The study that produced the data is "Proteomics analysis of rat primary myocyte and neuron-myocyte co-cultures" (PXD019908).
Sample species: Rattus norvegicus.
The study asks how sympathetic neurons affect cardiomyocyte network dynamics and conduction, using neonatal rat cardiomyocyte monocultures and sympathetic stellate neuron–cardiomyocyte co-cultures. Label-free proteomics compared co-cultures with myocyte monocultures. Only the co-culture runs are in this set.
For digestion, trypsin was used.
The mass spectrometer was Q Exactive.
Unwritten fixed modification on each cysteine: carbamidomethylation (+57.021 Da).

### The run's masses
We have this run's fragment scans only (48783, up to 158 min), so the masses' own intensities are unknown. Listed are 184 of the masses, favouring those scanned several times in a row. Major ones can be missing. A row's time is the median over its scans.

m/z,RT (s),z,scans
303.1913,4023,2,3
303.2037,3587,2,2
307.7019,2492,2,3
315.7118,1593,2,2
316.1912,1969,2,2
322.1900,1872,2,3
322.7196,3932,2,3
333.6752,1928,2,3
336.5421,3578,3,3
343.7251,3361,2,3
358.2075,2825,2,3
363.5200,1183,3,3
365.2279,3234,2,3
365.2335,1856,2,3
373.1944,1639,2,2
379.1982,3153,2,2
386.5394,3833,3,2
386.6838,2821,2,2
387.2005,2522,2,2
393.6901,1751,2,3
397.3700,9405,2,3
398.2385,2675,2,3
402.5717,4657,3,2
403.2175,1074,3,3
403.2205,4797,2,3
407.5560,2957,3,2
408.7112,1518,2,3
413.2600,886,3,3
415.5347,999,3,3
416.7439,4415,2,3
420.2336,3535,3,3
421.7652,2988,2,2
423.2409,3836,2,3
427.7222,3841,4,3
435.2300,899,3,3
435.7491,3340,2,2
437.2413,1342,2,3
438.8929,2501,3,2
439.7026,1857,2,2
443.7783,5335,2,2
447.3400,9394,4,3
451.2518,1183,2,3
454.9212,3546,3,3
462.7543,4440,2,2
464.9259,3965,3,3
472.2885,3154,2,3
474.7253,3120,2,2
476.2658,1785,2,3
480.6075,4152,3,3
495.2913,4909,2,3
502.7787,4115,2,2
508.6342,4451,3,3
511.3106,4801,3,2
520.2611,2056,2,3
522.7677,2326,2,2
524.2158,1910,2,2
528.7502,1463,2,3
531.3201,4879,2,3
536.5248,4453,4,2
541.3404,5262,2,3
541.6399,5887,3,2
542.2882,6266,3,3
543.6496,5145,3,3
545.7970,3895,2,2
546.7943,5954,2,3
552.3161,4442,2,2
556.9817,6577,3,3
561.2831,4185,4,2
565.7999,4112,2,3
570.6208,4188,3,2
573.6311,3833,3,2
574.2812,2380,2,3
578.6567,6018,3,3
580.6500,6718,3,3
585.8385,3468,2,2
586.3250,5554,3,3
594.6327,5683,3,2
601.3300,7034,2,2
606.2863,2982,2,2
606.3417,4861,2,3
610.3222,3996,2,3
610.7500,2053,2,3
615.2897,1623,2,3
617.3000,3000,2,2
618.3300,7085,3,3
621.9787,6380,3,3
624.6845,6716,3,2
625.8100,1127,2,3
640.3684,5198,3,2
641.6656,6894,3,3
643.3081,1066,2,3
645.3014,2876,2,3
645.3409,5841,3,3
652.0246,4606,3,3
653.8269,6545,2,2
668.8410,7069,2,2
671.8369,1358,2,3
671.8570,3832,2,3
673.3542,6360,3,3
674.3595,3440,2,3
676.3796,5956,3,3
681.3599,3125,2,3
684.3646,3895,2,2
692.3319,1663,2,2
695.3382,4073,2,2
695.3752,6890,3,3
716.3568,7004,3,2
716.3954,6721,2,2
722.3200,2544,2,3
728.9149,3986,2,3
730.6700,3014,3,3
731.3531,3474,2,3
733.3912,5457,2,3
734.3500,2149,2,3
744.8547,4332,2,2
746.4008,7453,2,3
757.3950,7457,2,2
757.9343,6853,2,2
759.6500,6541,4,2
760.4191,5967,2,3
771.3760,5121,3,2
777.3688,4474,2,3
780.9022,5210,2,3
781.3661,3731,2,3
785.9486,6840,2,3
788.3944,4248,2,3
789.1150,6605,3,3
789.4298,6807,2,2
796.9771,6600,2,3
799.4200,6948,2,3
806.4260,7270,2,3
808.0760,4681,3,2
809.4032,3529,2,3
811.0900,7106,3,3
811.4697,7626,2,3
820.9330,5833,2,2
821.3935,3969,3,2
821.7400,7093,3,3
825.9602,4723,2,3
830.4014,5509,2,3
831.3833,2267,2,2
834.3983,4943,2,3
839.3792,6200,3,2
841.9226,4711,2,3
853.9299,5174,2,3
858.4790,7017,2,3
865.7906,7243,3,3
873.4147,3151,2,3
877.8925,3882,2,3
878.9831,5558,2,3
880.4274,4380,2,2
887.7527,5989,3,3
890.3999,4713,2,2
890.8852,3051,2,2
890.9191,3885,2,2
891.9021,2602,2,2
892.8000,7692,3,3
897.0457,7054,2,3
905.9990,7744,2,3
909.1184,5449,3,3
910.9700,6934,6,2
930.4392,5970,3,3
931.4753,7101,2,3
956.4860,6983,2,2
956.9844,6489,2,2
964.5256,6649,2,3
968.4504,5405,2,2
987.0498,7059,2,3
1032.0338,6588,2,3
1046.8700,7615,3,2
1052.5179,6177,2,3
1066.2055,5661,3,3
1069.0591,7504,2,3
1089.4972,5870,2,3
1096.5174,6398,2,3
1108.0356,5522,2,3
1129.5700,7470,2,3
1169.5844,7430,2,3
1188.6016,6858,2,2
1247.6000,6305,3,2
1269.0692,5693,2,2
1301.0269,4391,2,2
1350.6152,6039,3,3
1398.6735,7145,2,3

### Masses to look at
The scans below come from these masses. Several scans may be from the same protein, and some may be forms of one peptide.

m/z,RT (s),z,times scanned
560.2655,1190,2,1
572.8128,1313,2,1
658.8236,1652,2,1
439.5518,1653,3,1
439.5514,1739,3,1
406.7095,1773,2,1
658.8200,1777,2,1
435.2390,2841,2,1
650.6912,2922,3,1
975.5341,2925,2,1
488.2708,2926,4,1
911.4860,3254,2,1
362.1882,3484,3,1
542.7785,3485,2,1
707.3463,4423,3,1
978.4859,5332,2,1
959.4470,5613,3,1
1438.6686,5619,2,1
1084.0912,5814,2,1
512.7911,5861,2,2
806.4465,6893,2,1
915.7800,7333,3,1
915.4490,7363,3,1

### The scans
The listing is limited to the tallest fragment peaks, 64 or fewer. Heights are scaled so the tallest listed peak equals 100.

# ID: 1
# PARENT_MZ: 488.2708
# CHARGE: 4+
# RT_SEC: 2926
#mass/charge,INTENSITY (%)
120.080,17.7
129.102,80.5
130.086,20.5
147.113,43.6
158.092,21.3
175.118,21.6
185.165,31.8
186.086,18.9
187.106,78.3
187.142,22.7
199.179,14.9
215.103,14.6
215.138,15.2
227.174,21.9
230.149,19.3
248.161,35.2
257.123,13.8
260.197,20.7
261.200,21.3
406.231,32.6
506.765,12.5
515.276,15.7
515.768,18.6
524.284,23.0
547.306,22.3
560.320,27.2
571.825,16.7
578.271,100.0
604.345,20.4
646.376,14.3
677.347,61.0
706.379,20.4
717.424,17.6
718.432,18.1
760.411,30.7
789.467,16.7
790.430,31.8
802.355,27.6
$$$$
Fragment annotation:
y6: 578.27
y1-H2O: 129.10
y7: 677.35
y1: 147.11
y2: 248.16
y4: 406.23
y8: 790.43
b9²⁺: 524.28
y1-NH3: 130.09
y2-H2O: 230.15
b9-NH3²⁺: 515.77
b10-H2O²⁺: 571.83
b9-H2O²⁺: 515.28
Top candidate: KVLEHTTHTLLVGDSATK
Estimated probability: 0.90
Alternatives: none in contention
Protein: N(4)-(Beta-N-acetylglucosaminyl)-L-asparaginase (Aga, P30919)

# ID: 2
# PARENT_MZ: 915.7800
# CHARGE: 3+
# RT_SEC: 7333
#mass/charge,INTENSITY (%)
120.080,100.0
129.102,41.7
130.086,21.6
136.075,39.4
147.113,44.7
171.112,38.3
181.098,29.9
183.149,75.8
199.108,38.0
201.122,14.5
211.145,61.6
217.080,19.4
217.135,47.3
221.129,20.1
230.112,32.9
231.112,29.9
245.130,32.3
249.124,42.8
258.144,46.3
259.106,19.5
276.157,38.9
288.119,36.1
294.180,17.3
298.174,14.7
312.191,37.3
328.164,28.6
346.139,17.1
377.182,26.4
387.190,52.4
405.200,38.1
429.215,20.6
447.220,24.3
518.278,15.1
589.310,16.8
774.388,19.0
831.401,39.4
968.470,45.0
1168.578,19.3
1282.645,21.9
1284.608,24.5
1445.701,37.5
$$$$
Fragment annotation:
imm. F: 120.08
a2: 183.15
b2: 211.15
y3-H2O: 387.19
y2-H2O: 258.14
y8: 968.47
y1: 147.11
TF internal: 249.12
y1-H2O: 129.10
imm. Y: 136.08
y2: 276.16
PT-CO internal: 171.11
y3: 405.20
PT internal: 199.11
y12: 1445.70
b3: 312.19
TQ internal: 230.11
PT-H2O internal: 181.10
TF-H2O internal: 231.11
FTQ internal: 377.18
y11: 1282.65
y1-NH3: 130.09
TF-CO internal: 221.13
y10: 1168.58
b3-H2O: 294.18
y5: 589.31
y4: 518.28
SL internal: 201.12
Top candidate: LPTFTQFSFMVYNSLHNQAIEEK selected as M+1
Estimated probability: 0.90
Alternatives: LPTFTQ[Deamidated]FSFMVYNSLHNQAIEEK, 0.05
Deamidation and a 13C precursor both add about 1 Da.
Protein: N(4)-(Beta-N-acetylglucosaminyl)-L-asparaginase (Aga, P30919)

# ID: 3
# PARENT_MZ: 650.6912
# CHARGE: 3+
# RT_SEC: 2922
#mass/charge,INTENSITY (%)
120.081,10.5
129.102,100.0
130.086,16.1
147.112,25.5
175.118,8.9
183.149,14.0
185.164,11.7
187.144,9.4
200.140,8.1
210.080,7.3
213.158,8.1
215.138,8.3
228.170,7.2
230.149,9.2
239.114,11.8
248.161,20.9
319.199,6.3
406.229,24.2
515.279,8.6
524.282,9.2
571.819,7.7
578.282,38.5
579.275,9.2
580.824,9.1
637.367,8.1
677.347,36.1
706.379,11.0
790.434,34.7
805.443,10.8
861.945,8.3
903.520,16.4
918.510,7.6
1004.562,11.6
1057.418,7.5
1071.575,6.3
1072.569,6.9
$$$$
The same neutral mass as scan 1, in a different charge state and at about the same time. Shared peaks include scan 1's b9²⁺, y1, y2, y4, y6, y7 and y8.
Fragment annotation:
y1-H2O: 129.10
y6: 578.28
y7: 677.35
y8: 790.43
y1: 147.11
y4: 406.23
y2: 248.16
y9: 903.52
y1-NH3: 130.09
HT internal: 239.11
VL-CO internal: 185.16
y10: 1004.56
TL-CO internal: 187.14
b9²⁺: 524.28
y2-H2O: 230.15
b10²⁺: 580.82
b9-H2O²⁺: 515.28
y16²⁺: 861.95
TL internal: 215.14
b11²⁺: 637.37
VL internal: 213.16
b10-H2O²⁺: 571.82
b2: 228.17
y3: 319.20
Top candidate: KVLEHTTHTLLVGDSATK
Estimated probability: 0.99
Alternatives: none in contention
Protein: N(4)-(Beta-N-acetylglucosaminyl)-L-asparaginase (Aga, P30919)

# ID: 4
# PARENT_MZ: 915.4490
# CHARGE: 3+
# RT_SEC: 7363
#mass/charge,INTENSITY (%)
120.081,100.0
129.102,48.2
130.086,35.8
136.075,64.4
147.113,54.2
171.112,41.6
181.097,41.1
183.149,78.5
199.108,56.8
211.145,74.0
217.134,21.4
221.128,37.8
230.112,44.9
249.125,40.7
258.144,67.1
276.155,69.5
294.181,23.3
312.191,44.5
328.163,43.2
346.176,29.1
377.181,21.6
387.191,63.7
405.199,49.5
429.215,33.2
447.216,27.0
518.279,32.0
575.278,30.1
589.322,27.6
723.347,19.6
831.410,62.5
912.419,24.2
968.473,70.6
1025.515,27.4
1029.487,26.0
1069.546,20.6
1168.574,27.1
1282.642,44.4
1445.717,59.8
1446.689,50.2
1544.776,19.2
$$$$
Fragment annotation:
imm. F: 120.08
a2: 183.15
b2: 211.15
y8: 968.47
y2: 276.16
y2-H2O: 258.14
imm. Y: 136.08
y3-H2O: 387.19
y7: 831.41
y12: 1445.72
PT internal: 199.11
y1: 147.11
y3: 405.20
y1-H2O: 129.10
TQ internal: 230.11
b3: 312.19
y11: 1282.64
PTF-H2O internal: 328.16
PT-CO internal: 171.11
PT-H2O internal: 181.10
TF internal: 249.13
TF-CO internal: 221.13
y1-NH3: 130.09
y4: 518.28
PTFTQ internal: 575.28
PTF internal: 346.18
y5: 589.32
y10: 1168.57
b3-H2O: 294.18
FTQ internal: 377.18
b9: 1069.55
y12²⁺: 723.35
y13: 1544.78
Top candidate: LPTFTQFSFMVYNSLHNQAIEEK
Estimated probability: 0.99
Alternatives: none in contention
Protein: N(4)-(Beta-N-acetylglucosaminyl)-L-asparaginase (Aga, P30919)

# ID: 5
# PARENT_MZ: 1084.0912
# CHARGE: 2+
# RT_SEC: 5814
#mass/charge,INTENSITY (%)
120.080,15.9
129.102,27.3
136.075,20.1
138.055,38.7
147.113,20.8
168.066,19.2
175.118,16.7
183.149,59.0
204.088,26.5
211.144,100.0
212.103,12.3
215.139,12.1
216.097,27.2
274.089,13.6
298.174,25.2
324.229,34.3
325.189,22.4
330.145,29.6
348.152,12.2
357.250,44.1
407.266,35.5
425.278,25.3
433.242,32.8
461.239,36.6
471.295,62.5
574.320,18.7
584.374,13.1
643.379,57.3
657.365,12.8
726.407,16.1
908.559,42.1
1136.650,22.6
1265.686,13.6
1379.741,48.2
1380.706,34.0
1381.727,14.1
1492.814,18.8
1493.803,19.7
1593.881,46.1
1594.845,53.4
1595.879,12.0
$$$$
Fragment annotation:
y4: 471.30
y12: 1379.74
y14: 1593.88
y3: 357.25
y8: 908.56
b4: 461.24
PLI internal: 324.23
a4: 433.24
b3-H2O: 330.15
y1-H2O: 129.10
PLIT internal: 425.28
SPL internal: 298.17
y10: 1136.65
PNL internal: 325.19
y1: 147.11
imm. Y: 136.08
y13: 1492.81
b5: 574.32
y11: 1265.69
y5: 584.37
b6-H2O: 657.37
b3: 348.15
Top candidate: YSPLITINENNPNLINPIK
Estimated probability: 0.99
Alternatives: none in contention
Protein: NADH-ubiquinone oxidoreductase chain 5 (Mt-nd5, P11661)

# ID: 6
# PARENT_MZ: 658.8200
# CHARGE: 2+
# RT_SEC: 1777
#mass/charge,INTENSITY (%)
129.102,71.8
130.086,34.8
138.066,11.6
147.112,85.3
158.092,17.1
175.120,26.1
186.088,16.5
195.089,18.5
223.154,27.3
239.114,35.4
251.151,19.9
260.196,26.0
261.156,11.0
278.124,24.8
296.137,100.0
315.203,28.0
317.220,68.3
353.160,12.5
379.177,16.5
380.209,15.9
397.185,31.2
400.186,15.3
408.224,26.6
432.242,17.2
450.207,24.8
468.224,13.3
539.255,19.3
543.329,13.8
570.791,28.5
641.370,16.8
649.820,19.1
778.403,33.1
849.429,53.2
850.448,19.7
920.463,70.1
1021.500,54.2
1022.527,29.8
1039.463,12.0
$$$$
Fragment annotation:
b3: 296.14
y1: 147.11
y1-H2O: 129.10
y10: 920.46
y3: 317.22
y11: 1021.50
y9: 849.43
HT internal: 239.11
y1-NH3: 130.09
y8: 778.40
b4: 397.19
y12-H2O²⁺: 570.79
y2: 260.20
b5-H2O: 450.21
b3-H2O: 278.12
b6: 539.26
p-H2O²⁺: 649.82
GH internal: 195.09
y4: 432.24
b4-H2O: 379.18
b5: 468.22
b12-H2O: 1039.46
Top candidate: TGHTAAGTSTN[Deamidated]GLK
Estimated probability: 0.98
Alternatives: none in contention
Protein: N(4)-(Beta-N-acetylglucosaminyl)-L-asparaginase (Aga, P30919)

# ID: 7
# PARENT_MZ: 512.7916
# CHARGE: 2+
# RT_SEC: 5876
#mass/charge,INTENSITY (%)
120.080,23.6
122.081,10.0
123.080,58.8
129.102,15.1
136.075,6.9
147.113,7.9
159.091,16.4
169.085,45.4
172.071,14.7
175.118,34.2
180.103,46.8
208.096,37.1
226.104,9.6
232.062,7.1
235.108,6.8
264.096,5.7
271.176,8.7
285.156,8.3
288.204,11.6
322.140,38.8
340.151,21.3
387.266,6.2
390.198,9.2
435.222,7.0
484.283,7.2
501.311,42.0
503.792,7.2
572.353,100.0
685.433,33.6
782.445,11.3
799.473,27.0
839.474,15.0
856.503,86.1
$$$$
Fragment annotation:
y5: 572.35
b3-H2O: 322.14
y1: 175.12
y6: 685.43
b3: 340.15
p-H2O²⁺: 503.79
b4-H2O: 435.22
Top candidate: [Gln->pyro-Glu]-QDLLNVLAR
Estimated probability: 0.45
Alternatives: none in contention
Protein: PAT complex subunit CCDC47 (Ccdc47, Q5U2X6), if the peptide is right

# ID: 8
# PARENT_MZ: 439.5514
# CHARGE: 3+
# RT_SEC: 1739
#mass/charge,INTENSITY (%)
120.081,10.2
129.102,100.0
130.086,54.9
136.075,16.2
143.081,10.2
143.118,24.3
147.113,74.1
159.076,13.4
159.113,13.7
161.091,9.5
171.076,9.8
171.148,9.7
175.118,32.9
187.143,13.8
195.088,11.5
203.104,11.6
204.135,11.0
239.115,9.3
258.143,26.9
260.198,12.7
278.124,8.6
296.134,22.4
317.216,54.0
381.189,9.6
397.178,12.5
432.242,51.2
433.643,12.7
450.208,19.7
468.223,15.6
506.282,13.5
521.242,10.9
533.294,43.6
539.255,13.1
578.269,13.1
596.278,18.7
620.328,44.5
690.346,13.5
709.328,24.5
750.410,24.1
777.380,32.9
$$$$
The same neutral mass as scan 6, in a different charge state. The peaks in common include scan 6's b3, b4, b5, b6, y1, y2, y3 and y4.
Fragment annotation:
y1-H2O: 129.10
y1: 147.11
y1-NH3: 130.09
y3: 317.22
y4: 432.24
y6: 620.33
y5: 533.29
y5-H2O²⁺: 258.14
b3: 296.13
b5-H2O: 450.21
b7: 596.28
b5: 468.22
y3²⁺: 159.11
b2: 159.08
b6: 539.26
b7-H2O: 578.27
y2: 260.20
b4: 397.18
GH internal: 195.09
b6-H2O: 521.24
AA internal: 143.08
y8-NH3²⁺: 381.19
HT internal: 239.12
b3-H2O: 278.12
Top candidate: TGHTAAGTSTN[Deamidated]GLK
Estimated probability: 0.99
Alternatives: none in contention
Protein: N(4)-(Beta-N-acetylglucosaminyl)-L-asparaginase (Aga, P30919)

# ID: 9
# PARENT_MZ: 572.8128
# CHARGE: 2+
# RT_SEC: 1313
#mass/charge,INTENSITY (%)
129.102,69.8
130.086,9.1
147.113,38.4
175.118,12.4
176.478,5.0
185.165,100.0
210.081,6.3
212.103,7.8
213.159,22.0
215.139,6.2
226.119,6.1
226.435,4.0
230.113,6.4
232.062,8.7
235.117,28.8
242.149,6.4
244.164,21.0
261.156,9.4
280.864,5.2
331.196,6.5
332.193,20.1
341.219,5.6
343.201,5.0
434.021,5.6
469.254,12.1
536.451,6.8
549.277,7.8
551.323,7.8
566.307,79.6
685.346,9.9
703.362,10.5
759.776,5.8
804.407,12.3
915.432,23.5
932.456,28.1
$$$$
Fragment annotation:
a2: 185.17
y5: 566.31
y1-H2O: 129.10
y1: 147.11
HP internal: 235.12
y8: 932.46
y8-NH3: 915.43
b2: 213.16
y3: 332.19
y7: 804.41
y4: 469.25
y6: 703.36
y2: 261.16
y1-NH3: 130.09
y5-NH3: 549.28
QT-H2O internal: 212.10
IQ internal: 242.15
QT internal: 230.11
b3: 341.22
Top candidate: VIQTHPHANK
Estimated probability: 0.99
Alternatives: none in contention
Protein: Actin-histidine N-methyltransferase (Setd3, G3V6U9)

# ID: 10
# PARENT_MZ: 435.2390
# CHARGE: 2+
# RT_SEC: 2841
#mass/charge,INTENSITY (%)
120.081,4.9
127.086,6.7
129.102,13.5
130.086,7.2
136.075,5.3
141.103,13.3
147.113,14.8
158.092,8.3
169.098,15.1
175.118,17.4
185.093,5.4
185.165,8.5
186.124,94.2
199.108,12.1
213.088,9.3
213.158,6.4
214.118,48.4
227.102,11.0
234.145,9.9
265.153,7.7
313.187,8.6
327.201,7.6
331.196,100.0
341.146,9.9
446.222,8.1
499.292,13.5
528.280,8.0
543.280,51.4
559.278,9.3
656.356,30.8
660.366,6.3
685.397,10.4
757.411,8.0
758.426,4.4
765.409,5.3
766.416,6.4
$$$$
Fragment annotation:
y3: 331.20
a2: 186.12
y5: 543.28
b2: 214.12
y6: 656.36
y1: 147.11
y1-H2O: 129.10
y2: 234.15
PD internal: 213.09
y3-H2O: 313.19
VI-CO internal: 185.17
y4: 446.22
b3: 327.20
y1-NH3: 130.09
VI internal: 213.16
PS internal: 185.09
Top candidate: NVIPDPSK
Estimated probability: 0.99
Alternatives: none in contention
Protein: N(4)-(Beta-N-acetylglucosaminyl)-L-asparaginase (Aga, P30919)

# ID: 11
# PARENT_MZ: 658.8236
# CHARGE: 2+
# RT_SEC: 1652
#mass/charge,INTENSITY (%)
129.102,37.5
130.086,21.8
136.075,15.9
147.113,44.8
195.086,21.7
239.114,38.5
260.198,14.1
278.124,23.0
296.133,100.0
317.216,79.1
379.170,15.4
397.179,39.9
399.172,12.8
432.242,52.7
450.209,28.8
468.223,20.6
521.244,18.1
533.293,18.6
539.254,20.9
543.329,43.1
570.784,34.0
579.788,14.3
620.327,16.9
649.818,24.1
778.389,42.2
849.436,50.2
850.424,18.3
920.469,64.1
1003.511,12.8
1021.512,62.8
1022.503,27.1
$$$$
Same neutral mass as scan 8, in a different charge state. Recurring here: that scan's b5, b6, y1, y2, y3, y4, y5 and y6.
Fragment annotation:
b3: 296.13
y3: 317.22
y10: 920.47
y11: 1021.51
y4: 432.24
y9: 849.44
y1: 147.11
y8: 778.39
b4: 397.18
HT internal: 239.11
y1-H2O: 129.10
y12-H2O²⁺: 570.78
b5-H2O: 450.21
p-H2O²⁺: 649.82
b3-H2O: 278.12
y1-NH3: 130.09
GH internal: 195.09
b6: 539.25
b5: 468.22
y5: 533.29
b6-H2O: 521.24
y6: 620.33
b4-H2O: 379.17
y12²⁺: 579.79
y2: 260.20
y11-H2O: 1003.51
Top candidate: TGHTAAGTSTN[Deamidated]GLK
Estimated probability: 0.98
Alternatives: none in contention
Protein: N(4)-(Beta-N-acetylglucosaminyl)-L-asparaginase (Aga, P30919)

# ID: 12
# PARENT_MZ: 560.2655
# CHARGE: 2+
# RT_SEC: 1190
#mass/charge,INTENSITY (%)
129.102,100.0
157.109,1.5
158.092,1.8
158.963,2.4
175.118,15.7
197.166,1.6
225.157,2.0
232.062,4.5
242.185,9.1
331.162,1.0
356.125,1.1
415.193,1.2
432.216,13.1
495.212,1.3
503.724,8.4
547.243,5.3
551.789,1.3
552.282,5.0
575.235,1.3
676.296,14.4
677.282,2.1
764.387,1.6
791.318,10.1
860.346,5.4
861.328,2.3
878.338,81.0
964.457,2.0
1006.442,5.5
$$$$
Fragment annotation:
y7: 878.34
y1: 175.12
y5: 676.30
y3: 432.22
y6: 791.32
b2: 242.19
y8²⁺: 503.72
y8: 1006.44
y7-H2O: 860.35
y4: 547.24
y7-NH3: 861.33
b2-NH3: 225.16
y1-NH3: 158.09
y1-H2O: 157.11
y8-NH3²⁺: 495.21
y3-NH3: 415.19
KSD internal: 331.16
Top candidate: LKSDEDQER
Estimated probability: 0.99
Alternatives: none in contention
Protein: peptidylprolyl isomerase (Fkbp10, Q5U2V1)

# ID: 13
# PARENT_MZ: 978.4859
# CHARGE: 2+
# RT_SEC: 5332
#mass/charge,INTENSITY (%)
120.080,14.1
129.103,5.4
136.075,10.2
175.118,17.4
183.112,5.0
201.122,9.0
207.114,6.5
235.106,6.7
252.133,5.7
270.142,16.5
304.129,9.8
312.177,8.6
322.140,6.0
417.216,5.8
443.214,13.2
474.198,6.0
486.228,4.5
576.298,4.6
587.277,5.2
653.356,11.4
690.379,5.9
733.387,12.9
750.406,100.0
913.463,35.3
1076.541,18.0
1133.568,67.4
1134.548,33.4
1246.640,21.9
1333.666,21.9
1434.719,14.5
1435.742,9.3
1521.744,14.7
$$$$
Fragment annotation:
y6: 750.41
y9: 1133.57
y7: 913.46
y10: 1246.64
y11: 1333.67
y8: 1076.54
y1: 175.12
b3-H2O: 270.14
y13: 1521.74
y12: 1434.72
imm. F: 120.08
y3: 443.21
y6-NH3: 733.39
y5: 653.36
imm. Y: 136.08
SSF-H2O internal: 304.13
b2: 201.12
y2: 312.18
SF internal: 235.11
SF-CO internal: 207.11
SSF internal: 322.14
b4-H2O: 417.22
b2-H2O: 183.11
PPIMH internal: 576.30
Top candidate: LSSFSTSLGYYPPIMHR
Estimated probability: 0.99
Alternatives: none in contention
Protein: NADH-ubiquinone oxidoreductase chain 5 (Mt-nd5, P11661)

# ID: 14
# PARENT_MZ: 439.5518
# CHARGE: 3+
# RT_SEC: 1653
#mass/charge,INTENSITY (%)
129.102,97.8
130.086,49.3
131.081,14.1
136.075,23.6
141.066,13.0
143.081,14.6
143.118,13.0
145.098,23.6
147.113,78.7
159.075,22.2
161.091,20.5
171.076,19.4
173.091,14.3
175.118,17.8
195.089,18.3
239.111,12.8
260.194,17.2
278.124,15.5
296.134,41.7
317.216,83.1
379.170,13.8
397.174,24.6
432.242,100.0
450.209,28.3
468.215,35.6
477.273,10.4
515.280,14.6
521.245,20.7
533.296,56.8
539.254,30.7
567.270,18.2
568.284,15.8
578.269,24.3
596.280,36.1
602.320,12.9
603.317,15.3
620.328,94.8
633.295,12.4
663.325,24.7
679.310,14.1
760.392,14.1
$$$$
The same neutral mass as scan 11, in a different charge state and at about the same time. Recurring here: scan 11's b5, b6, y1, y2, y3, y4, y5 and y6.
Fragment annotation:
y4: 432.24
y1-H2O: 129.10
y6: 620.33
y3: 317.22
y1: 147.11
y5: 533.30
y1-NH3: 130.09
b3: 296.13
b7: 596.28
b5: 468.22
b6: 539.25
b5-H2O: 450.21
b4: 397.17
b7-H2O: 578.27
TA-CO internal: 145.10
b2: 159.08
b6-H2O: 521.25
y2: 260.19
a7: 568.28
b3-H2O: 278.12
AA internal: 143.08
y5-H2O: 515.28
TA internal: 173.09
y8-H2O: 760.39
a2: 131.08
b8-H2O: 679.31
b4-H2O: 379.17
b2-H2O: 141.07
y6-H2O: 602.32
HT internal: 239.11
Top candidate: TGHTAAGTSTN[Deamidated]GLK
Estimated probability: 0.99
Alternatives: none in contention
Protein: N(4)-(Beta-N-acetylglucosaminyl)-L-asparaginase (Aga, P30919)

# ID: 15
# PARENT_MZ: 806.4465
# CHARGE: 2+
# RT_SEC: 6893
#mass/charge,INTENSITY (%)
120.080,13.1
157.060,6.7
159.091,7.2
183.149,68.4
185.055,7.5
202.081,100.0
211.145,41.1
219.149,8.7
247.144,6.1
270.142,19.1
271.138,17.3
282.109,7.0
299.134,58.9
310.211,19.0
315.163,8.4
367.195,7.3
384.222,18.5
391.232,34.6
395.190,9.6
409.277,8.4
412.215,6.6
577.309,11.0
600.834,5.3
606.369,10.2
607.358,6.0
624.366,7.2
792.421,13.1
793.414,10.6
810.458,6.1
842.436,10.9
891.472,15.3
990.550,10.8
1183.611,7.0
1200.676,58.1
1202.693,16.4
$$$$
Fragment annotation:
b2: 202.08
PL-CO internal: 183.15
b3: 299.13
y10: 1200.68
PL internal: 211.15
y3: 391.23
PLV internal: 310.21
a4: 384.22
a3: 271.14
y7: 891.47
imm. F: 120.08
y4: 577.31
y8: 990.55
b4-NH3: 395.19
VNT internal: 315.16
PLVV internal: 409.28
b2-NH3: 185.06
PLVVNT internal: 624.37
imm. W: 159.09
b3-NH3: 282.11
b4: 412.22
y10²⁺: 600.83
Top candidate: SNPLPLVVNTWPFK
Estimated probability: 0.99
Alternatives: none in contention
Protein: N(4)-(Beta-N-acetylglucosaminyl)-L-asparaginase (Aga, P30919)

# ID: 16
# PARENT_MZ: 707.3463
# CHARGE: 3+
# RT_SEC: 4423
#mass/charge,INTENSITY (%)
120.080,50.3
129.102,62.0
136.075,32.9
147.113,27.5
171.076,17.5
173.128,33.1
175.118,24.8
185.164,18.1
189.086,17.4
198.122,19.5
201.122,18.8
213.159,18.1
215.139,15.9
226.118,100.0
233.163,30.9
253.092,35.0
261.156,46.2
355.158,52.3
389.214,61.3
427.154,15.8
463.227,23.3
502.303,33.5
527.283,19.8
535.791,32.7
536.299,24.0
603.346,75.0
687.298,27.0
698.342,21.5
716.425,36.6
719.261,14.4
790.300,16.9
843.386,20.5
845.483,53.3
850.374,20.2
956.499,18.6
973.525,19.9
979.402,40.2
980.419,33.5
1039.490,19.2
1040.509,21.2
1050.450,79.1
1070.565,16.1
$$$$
Fragment annotation:
PQ internal: 226.12
b9: 1050.45
y6: 603.35
y1-H2O: 129.10
y4: 389.21
y8: 845.48
PQE internal: 355.16
imm. F: 120.08
b2: 261.16
b8: 979.40
y7: 716.43
HD internal: 253.09
y5: 502.30
imm. Y: 136.08
y10²⁺: 535.79
a2: 233.16
y1: 147.11
b6: 687.30
b7: 850.37
y9: 973.53
y10-NH3²⁺: 527.28
PQ-CO internal: 198.12
y9-NH3: 956.50
y10: 1070.57
IT internal: 215.14
SSHD internal: 427.15
Top candidate: LFSSHDYEAPQEITLGANK
Estimated probability: 0.99
Alternatives: none in contention
Protein: peptidylprolyl isomerase (Fkbp10, Q5U2V1)

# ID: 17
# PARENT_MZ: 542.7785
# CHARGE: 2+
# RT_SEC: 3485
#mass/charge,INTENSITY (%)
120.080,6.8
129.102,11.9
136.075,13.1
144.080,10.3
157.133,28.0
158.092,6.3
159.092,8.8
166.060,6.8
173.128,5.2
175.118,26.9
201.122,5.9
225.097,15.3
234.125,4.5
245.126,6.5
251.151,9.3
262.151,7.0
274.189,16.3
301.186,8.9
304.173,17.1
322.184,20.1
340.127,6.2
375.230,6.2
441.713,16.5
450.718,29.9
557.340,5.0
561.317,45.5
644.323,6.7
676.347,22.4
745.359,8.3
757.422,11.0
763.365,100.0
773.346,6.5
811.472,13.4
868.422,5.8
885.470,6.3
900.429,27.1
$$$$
Fragment annotation:
y6: 763.37
y4: 561.32
y7²⁺: 450.72
a2: 157.13
y7: 900.43
y1: 175.12
y5: 676.35
b3: 322.18
b3-H2O: 304.17
y7-H2O²⁺: 441.71
HS internal: 225.10
LH internal: 251.15
imm. W: 159.09
y6-H2O: 745.36
y2: 262.15
y2-NH3: 245.13
y1-NH3: 158.09
y3: 375.23
LS internal: 201.12
LS-CO internal: 173.13
Top candidate: ALHSDWLSR
Estimated probability: 0.99
Alternatives: none in contention
Protein: N(4)-(Beta-N-acetylglucosaminyl)-L-asparaginase (Aga, P30919)

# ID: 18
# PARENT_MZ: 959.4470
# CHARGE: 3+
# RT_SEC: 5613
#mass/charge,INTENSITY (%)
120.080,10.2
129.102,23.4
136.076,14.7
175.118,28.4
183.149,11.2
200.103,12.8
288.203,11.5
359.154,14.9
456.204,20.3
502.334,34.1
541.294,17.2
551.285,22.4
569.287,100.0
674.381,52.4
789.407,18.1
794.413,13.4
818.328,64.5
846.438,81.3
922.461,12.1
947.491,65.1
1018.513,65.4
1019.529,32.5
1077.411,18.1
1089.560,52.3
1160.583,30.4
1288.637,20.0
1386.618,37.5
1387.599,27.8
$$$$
Fragment annotation:
b6: 569.29
y8: 846.44
y10: 1018.51
y9: 947.49
y6: 674.38
y11: 1089.56
b15: 1386.62
y4: 502.33
y12: 1160.58
y1: 175.12
a2: 129.10
b6-H2O: 551.29
b5: 456.20
y14: 1288.64
y7: 789.41
a6: 541.29
b4: 359.15
imm. Y: 136.08
b9: 794.41
AGA internal: 200.10
b11: 922.46
y2: 288.20
Top candidate: VGDSPIPGAGAYADDMAGAAAATGDGDTLLR
Estimated probability: 0.99
Alternatives: none in contention
Protein: N(4)-(Beta-N-acetylglucosaminyl)-L-asparaginase (Aga, P30919)

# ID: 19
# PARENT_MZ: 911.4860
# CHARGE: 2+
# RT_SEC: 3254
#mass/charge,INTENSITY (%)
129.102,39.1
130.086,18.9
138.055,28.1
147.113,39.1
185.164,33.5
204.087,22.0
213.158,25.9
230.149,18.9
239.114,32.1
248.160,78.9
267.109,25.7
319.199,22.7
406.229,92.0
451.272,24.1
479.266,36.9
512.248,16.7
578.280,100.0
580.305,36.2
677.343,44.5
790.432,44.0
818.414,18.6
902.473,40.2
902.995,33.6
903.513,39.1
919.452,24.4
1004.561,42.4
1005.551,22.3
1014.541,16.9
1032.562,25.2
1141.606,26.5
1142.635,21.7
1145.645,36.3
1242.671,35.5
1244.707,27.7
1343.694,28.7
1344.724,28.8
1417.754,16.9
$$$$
Against scan 3, this peptide measures about 128.09 Da lighter. The peaks in common include that scan's y2, y3, y4, y6, y7, y8, y9 and y10.
Fragment annotation:
y6: 578.28
y4: 406.23
y2: 248.16
y7: 677.34
y8: 790.43
y10: 1004.56
p-H2O²⁺: 902.47
y1: 147.11
y1-H2O: 129.10
y9: 903.51
b4: 479.27
b10: 1145.65
b5: 580.31
y12: 1242.67
a2: 185.16
HT internal: 239.11
y13: 1343.69
b11: 1244.71
y11: 1141.61
b2: 213.16
EH internal: 267.11
b9: 1032.56
b8: 919.45
y3: 319.20
y2-H2O: 230.15
y1-NH3: 130.09
b7: 818.41
b9-H2O: 1014.54
Top candidate: VLEHTTHTLLVGDSATK
Estimated probability: 0.99
Alternatives: none in contention
Protein: N(4)-(Beta-N-acetylglucosaminyl)-L-asparaginase (Aga, P30919)

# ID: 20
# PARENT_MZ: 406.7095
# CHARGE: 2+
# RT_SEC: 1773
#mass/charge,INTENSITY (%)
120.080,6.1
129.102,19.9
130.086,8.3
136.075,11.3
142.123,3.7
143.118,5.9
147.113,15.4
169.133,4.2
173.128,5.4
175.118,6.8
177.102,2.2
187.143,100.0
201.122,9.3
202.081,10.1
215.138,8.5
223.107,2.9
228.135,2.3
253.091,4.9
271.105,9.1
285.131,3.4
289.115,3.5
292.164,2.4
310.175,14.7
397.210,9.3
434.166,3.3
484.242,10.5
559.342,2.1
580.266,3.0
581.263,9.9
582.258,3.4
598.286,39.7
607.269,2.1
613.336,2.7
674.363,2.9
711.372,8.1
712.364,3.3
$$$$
Fragment annotation:
a2: 187.14
y5: 598.29
y1-H2O: 129.10
y1: 147.11
y2: 310.18
imm. Y: 136.08
y4: 484.24
y5-NH3: 581.26
y3: 397.21
NSS-H2O internal: 271.11
b2: 215.14
y1-NH3: 130.09
y6: 711.37
NSS internal: 289.12
y5-H2O: 580.27
y2-H2O: 292.16
LN internal: 228.14
Top candidate: TLNSSYK
Estimated probability: 0.99
Alternatives: none in contention
Protein: NADH-ubiquinone oxidoreductase chain 5 (Mt-nd5, P11661)

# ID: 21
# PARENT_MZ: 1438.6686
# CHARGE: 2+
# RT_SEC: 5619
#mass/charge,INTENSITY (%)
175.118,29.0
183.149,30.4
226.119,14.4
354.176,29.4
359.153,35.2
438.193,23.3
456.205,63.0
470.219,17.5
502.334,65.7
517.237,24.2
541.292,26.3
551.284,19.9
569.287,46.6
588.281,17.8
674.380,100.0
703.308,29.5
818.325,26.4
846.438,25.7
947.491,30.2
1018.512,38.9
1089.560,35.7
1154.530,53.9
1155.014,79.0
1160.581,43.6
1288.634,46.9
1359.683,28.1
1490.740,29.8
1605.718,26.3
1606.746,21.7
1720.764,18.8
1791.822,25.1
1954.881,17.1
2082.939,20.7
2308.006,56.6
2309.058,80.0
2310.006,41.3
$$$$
The same neutral mass as scan 18, at another charge and at about the same time. Shared peaks include that scan's y4, y6, y8, y9, y10, y11, y12 and y14.
Fragment annotation:
y6: 674.38
y4: 502.33
b5: 456.21
y25: 2308.01
y25²⁺: 1154.53
y14: 1288.63
b6: 569.29
y12: 1160.58
y10: 1018.51
y11: 1089.56
b4: 359.15
y9: 947.49
y16: 1490.74
PGAGA internal: 354.18
y1: 175.12
y15: 1359.68
y8: 846.44
y19: 1791.82
PGAGAY internal: 517.24
b5-H2O: 438.19
y22: 2082.94
b6-H2O: 551.28
y18: 1720.76
y20: 1954.88
PGA internal: 226.12
Top candidate: VGDSPIPGAGAYADDMAGAAAATGDGDTLLR
Estimated probability: 0.99
Alternatives: none in contention
Protein: N(4)-(Beta-N-acetylglucosaminyl)-L-asparaginase (Aga, P30919)

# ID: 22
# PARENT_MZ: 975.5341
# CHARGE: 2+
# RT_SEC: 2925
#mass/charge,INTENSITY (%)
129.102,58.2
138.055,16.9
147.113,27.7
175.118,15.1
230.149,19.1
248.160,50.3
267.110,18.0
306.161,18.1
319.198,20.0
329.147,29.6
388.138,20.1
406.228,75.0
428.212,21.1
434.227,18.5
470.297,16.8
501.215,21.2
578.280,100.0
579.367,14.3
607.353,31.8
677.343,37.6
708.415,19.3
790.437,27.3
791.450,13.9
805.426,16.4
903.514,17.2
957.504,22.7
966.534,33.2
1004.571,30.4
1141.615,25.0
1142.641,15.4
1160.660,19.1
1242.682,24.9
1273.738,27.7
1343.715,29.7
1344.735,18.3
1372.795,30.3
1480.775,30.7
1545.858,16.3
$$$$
The same neutral mass as scan 1, at another charge and at about the same time. Shared peaks include that scan's y1, y2, y4, y6, y7 and y8.
Fragment annotation:
y6: 578.28
y4: 406.23
y1-H2O: 129.10
y2: 248.16
y7: 677.34
p-H2O²⁺: 966.53
b5: 607.35
y14: 1480.78
y10: 1004.57
b12: 1372.80
y13: 1343.72
b11: 1273.74
y1: 147.11
y8: 790.44
y11: 1141.62
y12: 1242.68
y3: 319.20
b6: 708.42
b10: 1160.66
y2-H2O: 230.15
EH internal: 267.11
y9: 903.51
b4: 470.30
y15²⁺: 805.43
b10-H2O: 1142.64
b7-H2O: 791.45
Top candidate: KVLEHTTHTLLVGDSATK
Estimated probability: 0.99
Alternatives: none in contention
Protein: N(4)-(Beta-N-acetylglucosaminyl)-L-asparaginase (Aga, P30919)

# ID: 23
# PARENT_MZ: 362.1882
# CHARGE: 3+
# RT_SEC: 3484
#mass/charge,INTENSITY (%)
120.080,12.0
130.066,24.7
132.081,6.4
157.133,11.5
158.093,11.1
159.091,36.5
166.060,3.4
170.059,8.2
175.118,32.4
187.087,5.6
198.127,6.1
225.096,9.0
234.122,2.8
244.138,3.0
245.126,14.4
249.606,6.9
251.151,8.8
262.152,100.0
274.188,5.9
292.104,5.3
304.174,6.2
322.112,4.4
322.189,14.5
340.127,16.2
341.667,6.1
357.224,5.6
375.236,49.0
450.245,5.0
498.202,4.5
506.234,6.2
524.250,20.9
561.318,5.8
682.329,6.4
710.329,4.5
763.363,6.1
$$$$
The same neutral mass as scan 17, in a different charge state and at about the same time. Recurring here: scan 17's b3, y1, y2, y3 and y4.
Fragment annotation:
y2: 262.15
y3: 375.24
imm. W: 159.09
y1: 175.12
b5: 524.25
HSD internal: 340.13
b3: 322.19
y2-NH3: 245.13
a2: 157.13
y1-NH3: 158.09
LH internal: 251.15
a6: 682.33
b5-H2O: 506.23
b3-H2O: 304.17
y4: 561.32
y3-H2O: 357.22
b6: 710.33
y2-H2O: 244.14
Top candidate: ALHSDWLSR
Estimated probability: 0.99
Alternatives: none in contention
Protein: N(4)-(Beta-N-acetylglucosaminyl)-L-asparaginase (Aga, P30919)

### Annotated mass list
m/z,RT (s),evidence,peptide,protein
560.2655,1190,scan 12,LKSDEDQER,Fkbp10
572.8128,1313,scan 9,VIQTHPHANK,Setd3
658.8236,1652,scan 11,TGHTAAGTSTN[Deamidated]GLK,Aga
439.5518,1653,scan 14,TGHTAAGTSTN[Deamidated]GLK,Aga
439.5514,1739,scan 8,TGHTAAGTSTN[Deamidated]GLK,Aga
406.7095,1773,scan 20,TLNSSYK,Mt-nd5
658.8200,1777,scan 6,TGHTAAGTSTN[Deamidated]GLK,Aga
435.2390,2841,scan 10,NVIPDPSK,Aga
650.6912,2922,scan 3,KVLEHTTHTLLVGDSATK,Aga
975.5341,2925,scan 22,KVLEHTTHTLLVGDSATK,Aga
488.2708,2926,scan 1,KVLEHTTHTLLVGDSATK,Aga
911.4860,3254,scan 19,VLEHTTHTLLVGDSATK,Aga
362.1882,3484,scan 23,ALHSDWLSR,Aga
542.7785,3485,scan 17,ALHSDWLSR,Aga
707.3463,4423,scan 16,LFSSHDYEAPQEITLGANK,Fkbp10
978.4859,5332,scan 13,LSSFSTSLGYYPPIMHR,Mt-nd5
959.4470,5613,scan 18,VGDSPIPGAGAYADDMAGAAAATGDGDTLLR,Aga
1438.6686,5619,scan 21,VGDSPIPGAGAYADDMAGAAAATGDGDTLLR,Aga
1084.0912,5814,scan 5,YSPLITINENNPNLINPIK,Mt-nd5
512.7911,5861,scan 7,[Gln->pyro-Glu]-QDLLNVLAR (only a guess),"Ccdc47, if the peptide is right"
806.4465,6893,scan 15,SNPLPLVVNTWPFK,Aga
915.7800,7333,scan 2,LPTFTQFSFMVYNSLHNQAIEEK selected as M+1,Aga
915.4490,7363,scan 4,LPTFTQFSFMVYNSLHNQAIEEK,Aga

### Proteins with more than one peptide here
- Scans 1, 2, 3, 4, 6, 8, 10, 11, 14, 15, 17, 18, 19, 21, 22 and 23: 8 peptides of N(4)-(Beta-N-acetylglucosaminyl)-L-asparaginase (Aga, P30919). These scans cover residues 24-37, 117-134, 153-161, 170-177, 214-227, 234-264 and 319-341 of its 345 residues.
- Scans 5, 13 and 20: 3 peptides of NADH-ubiquinone oxidoreductase chain 5 (Mt-nd5, P11661). These scans cover residues 436-454, 518-534 and 540-546 of its 609 residues.
- Scans 12 and 16: 2 peptides of peptidylprolyl isomerase (Fkbp10, Q5U2V1). These scans cover residues 421-439 and 574-582 of its 587 residues.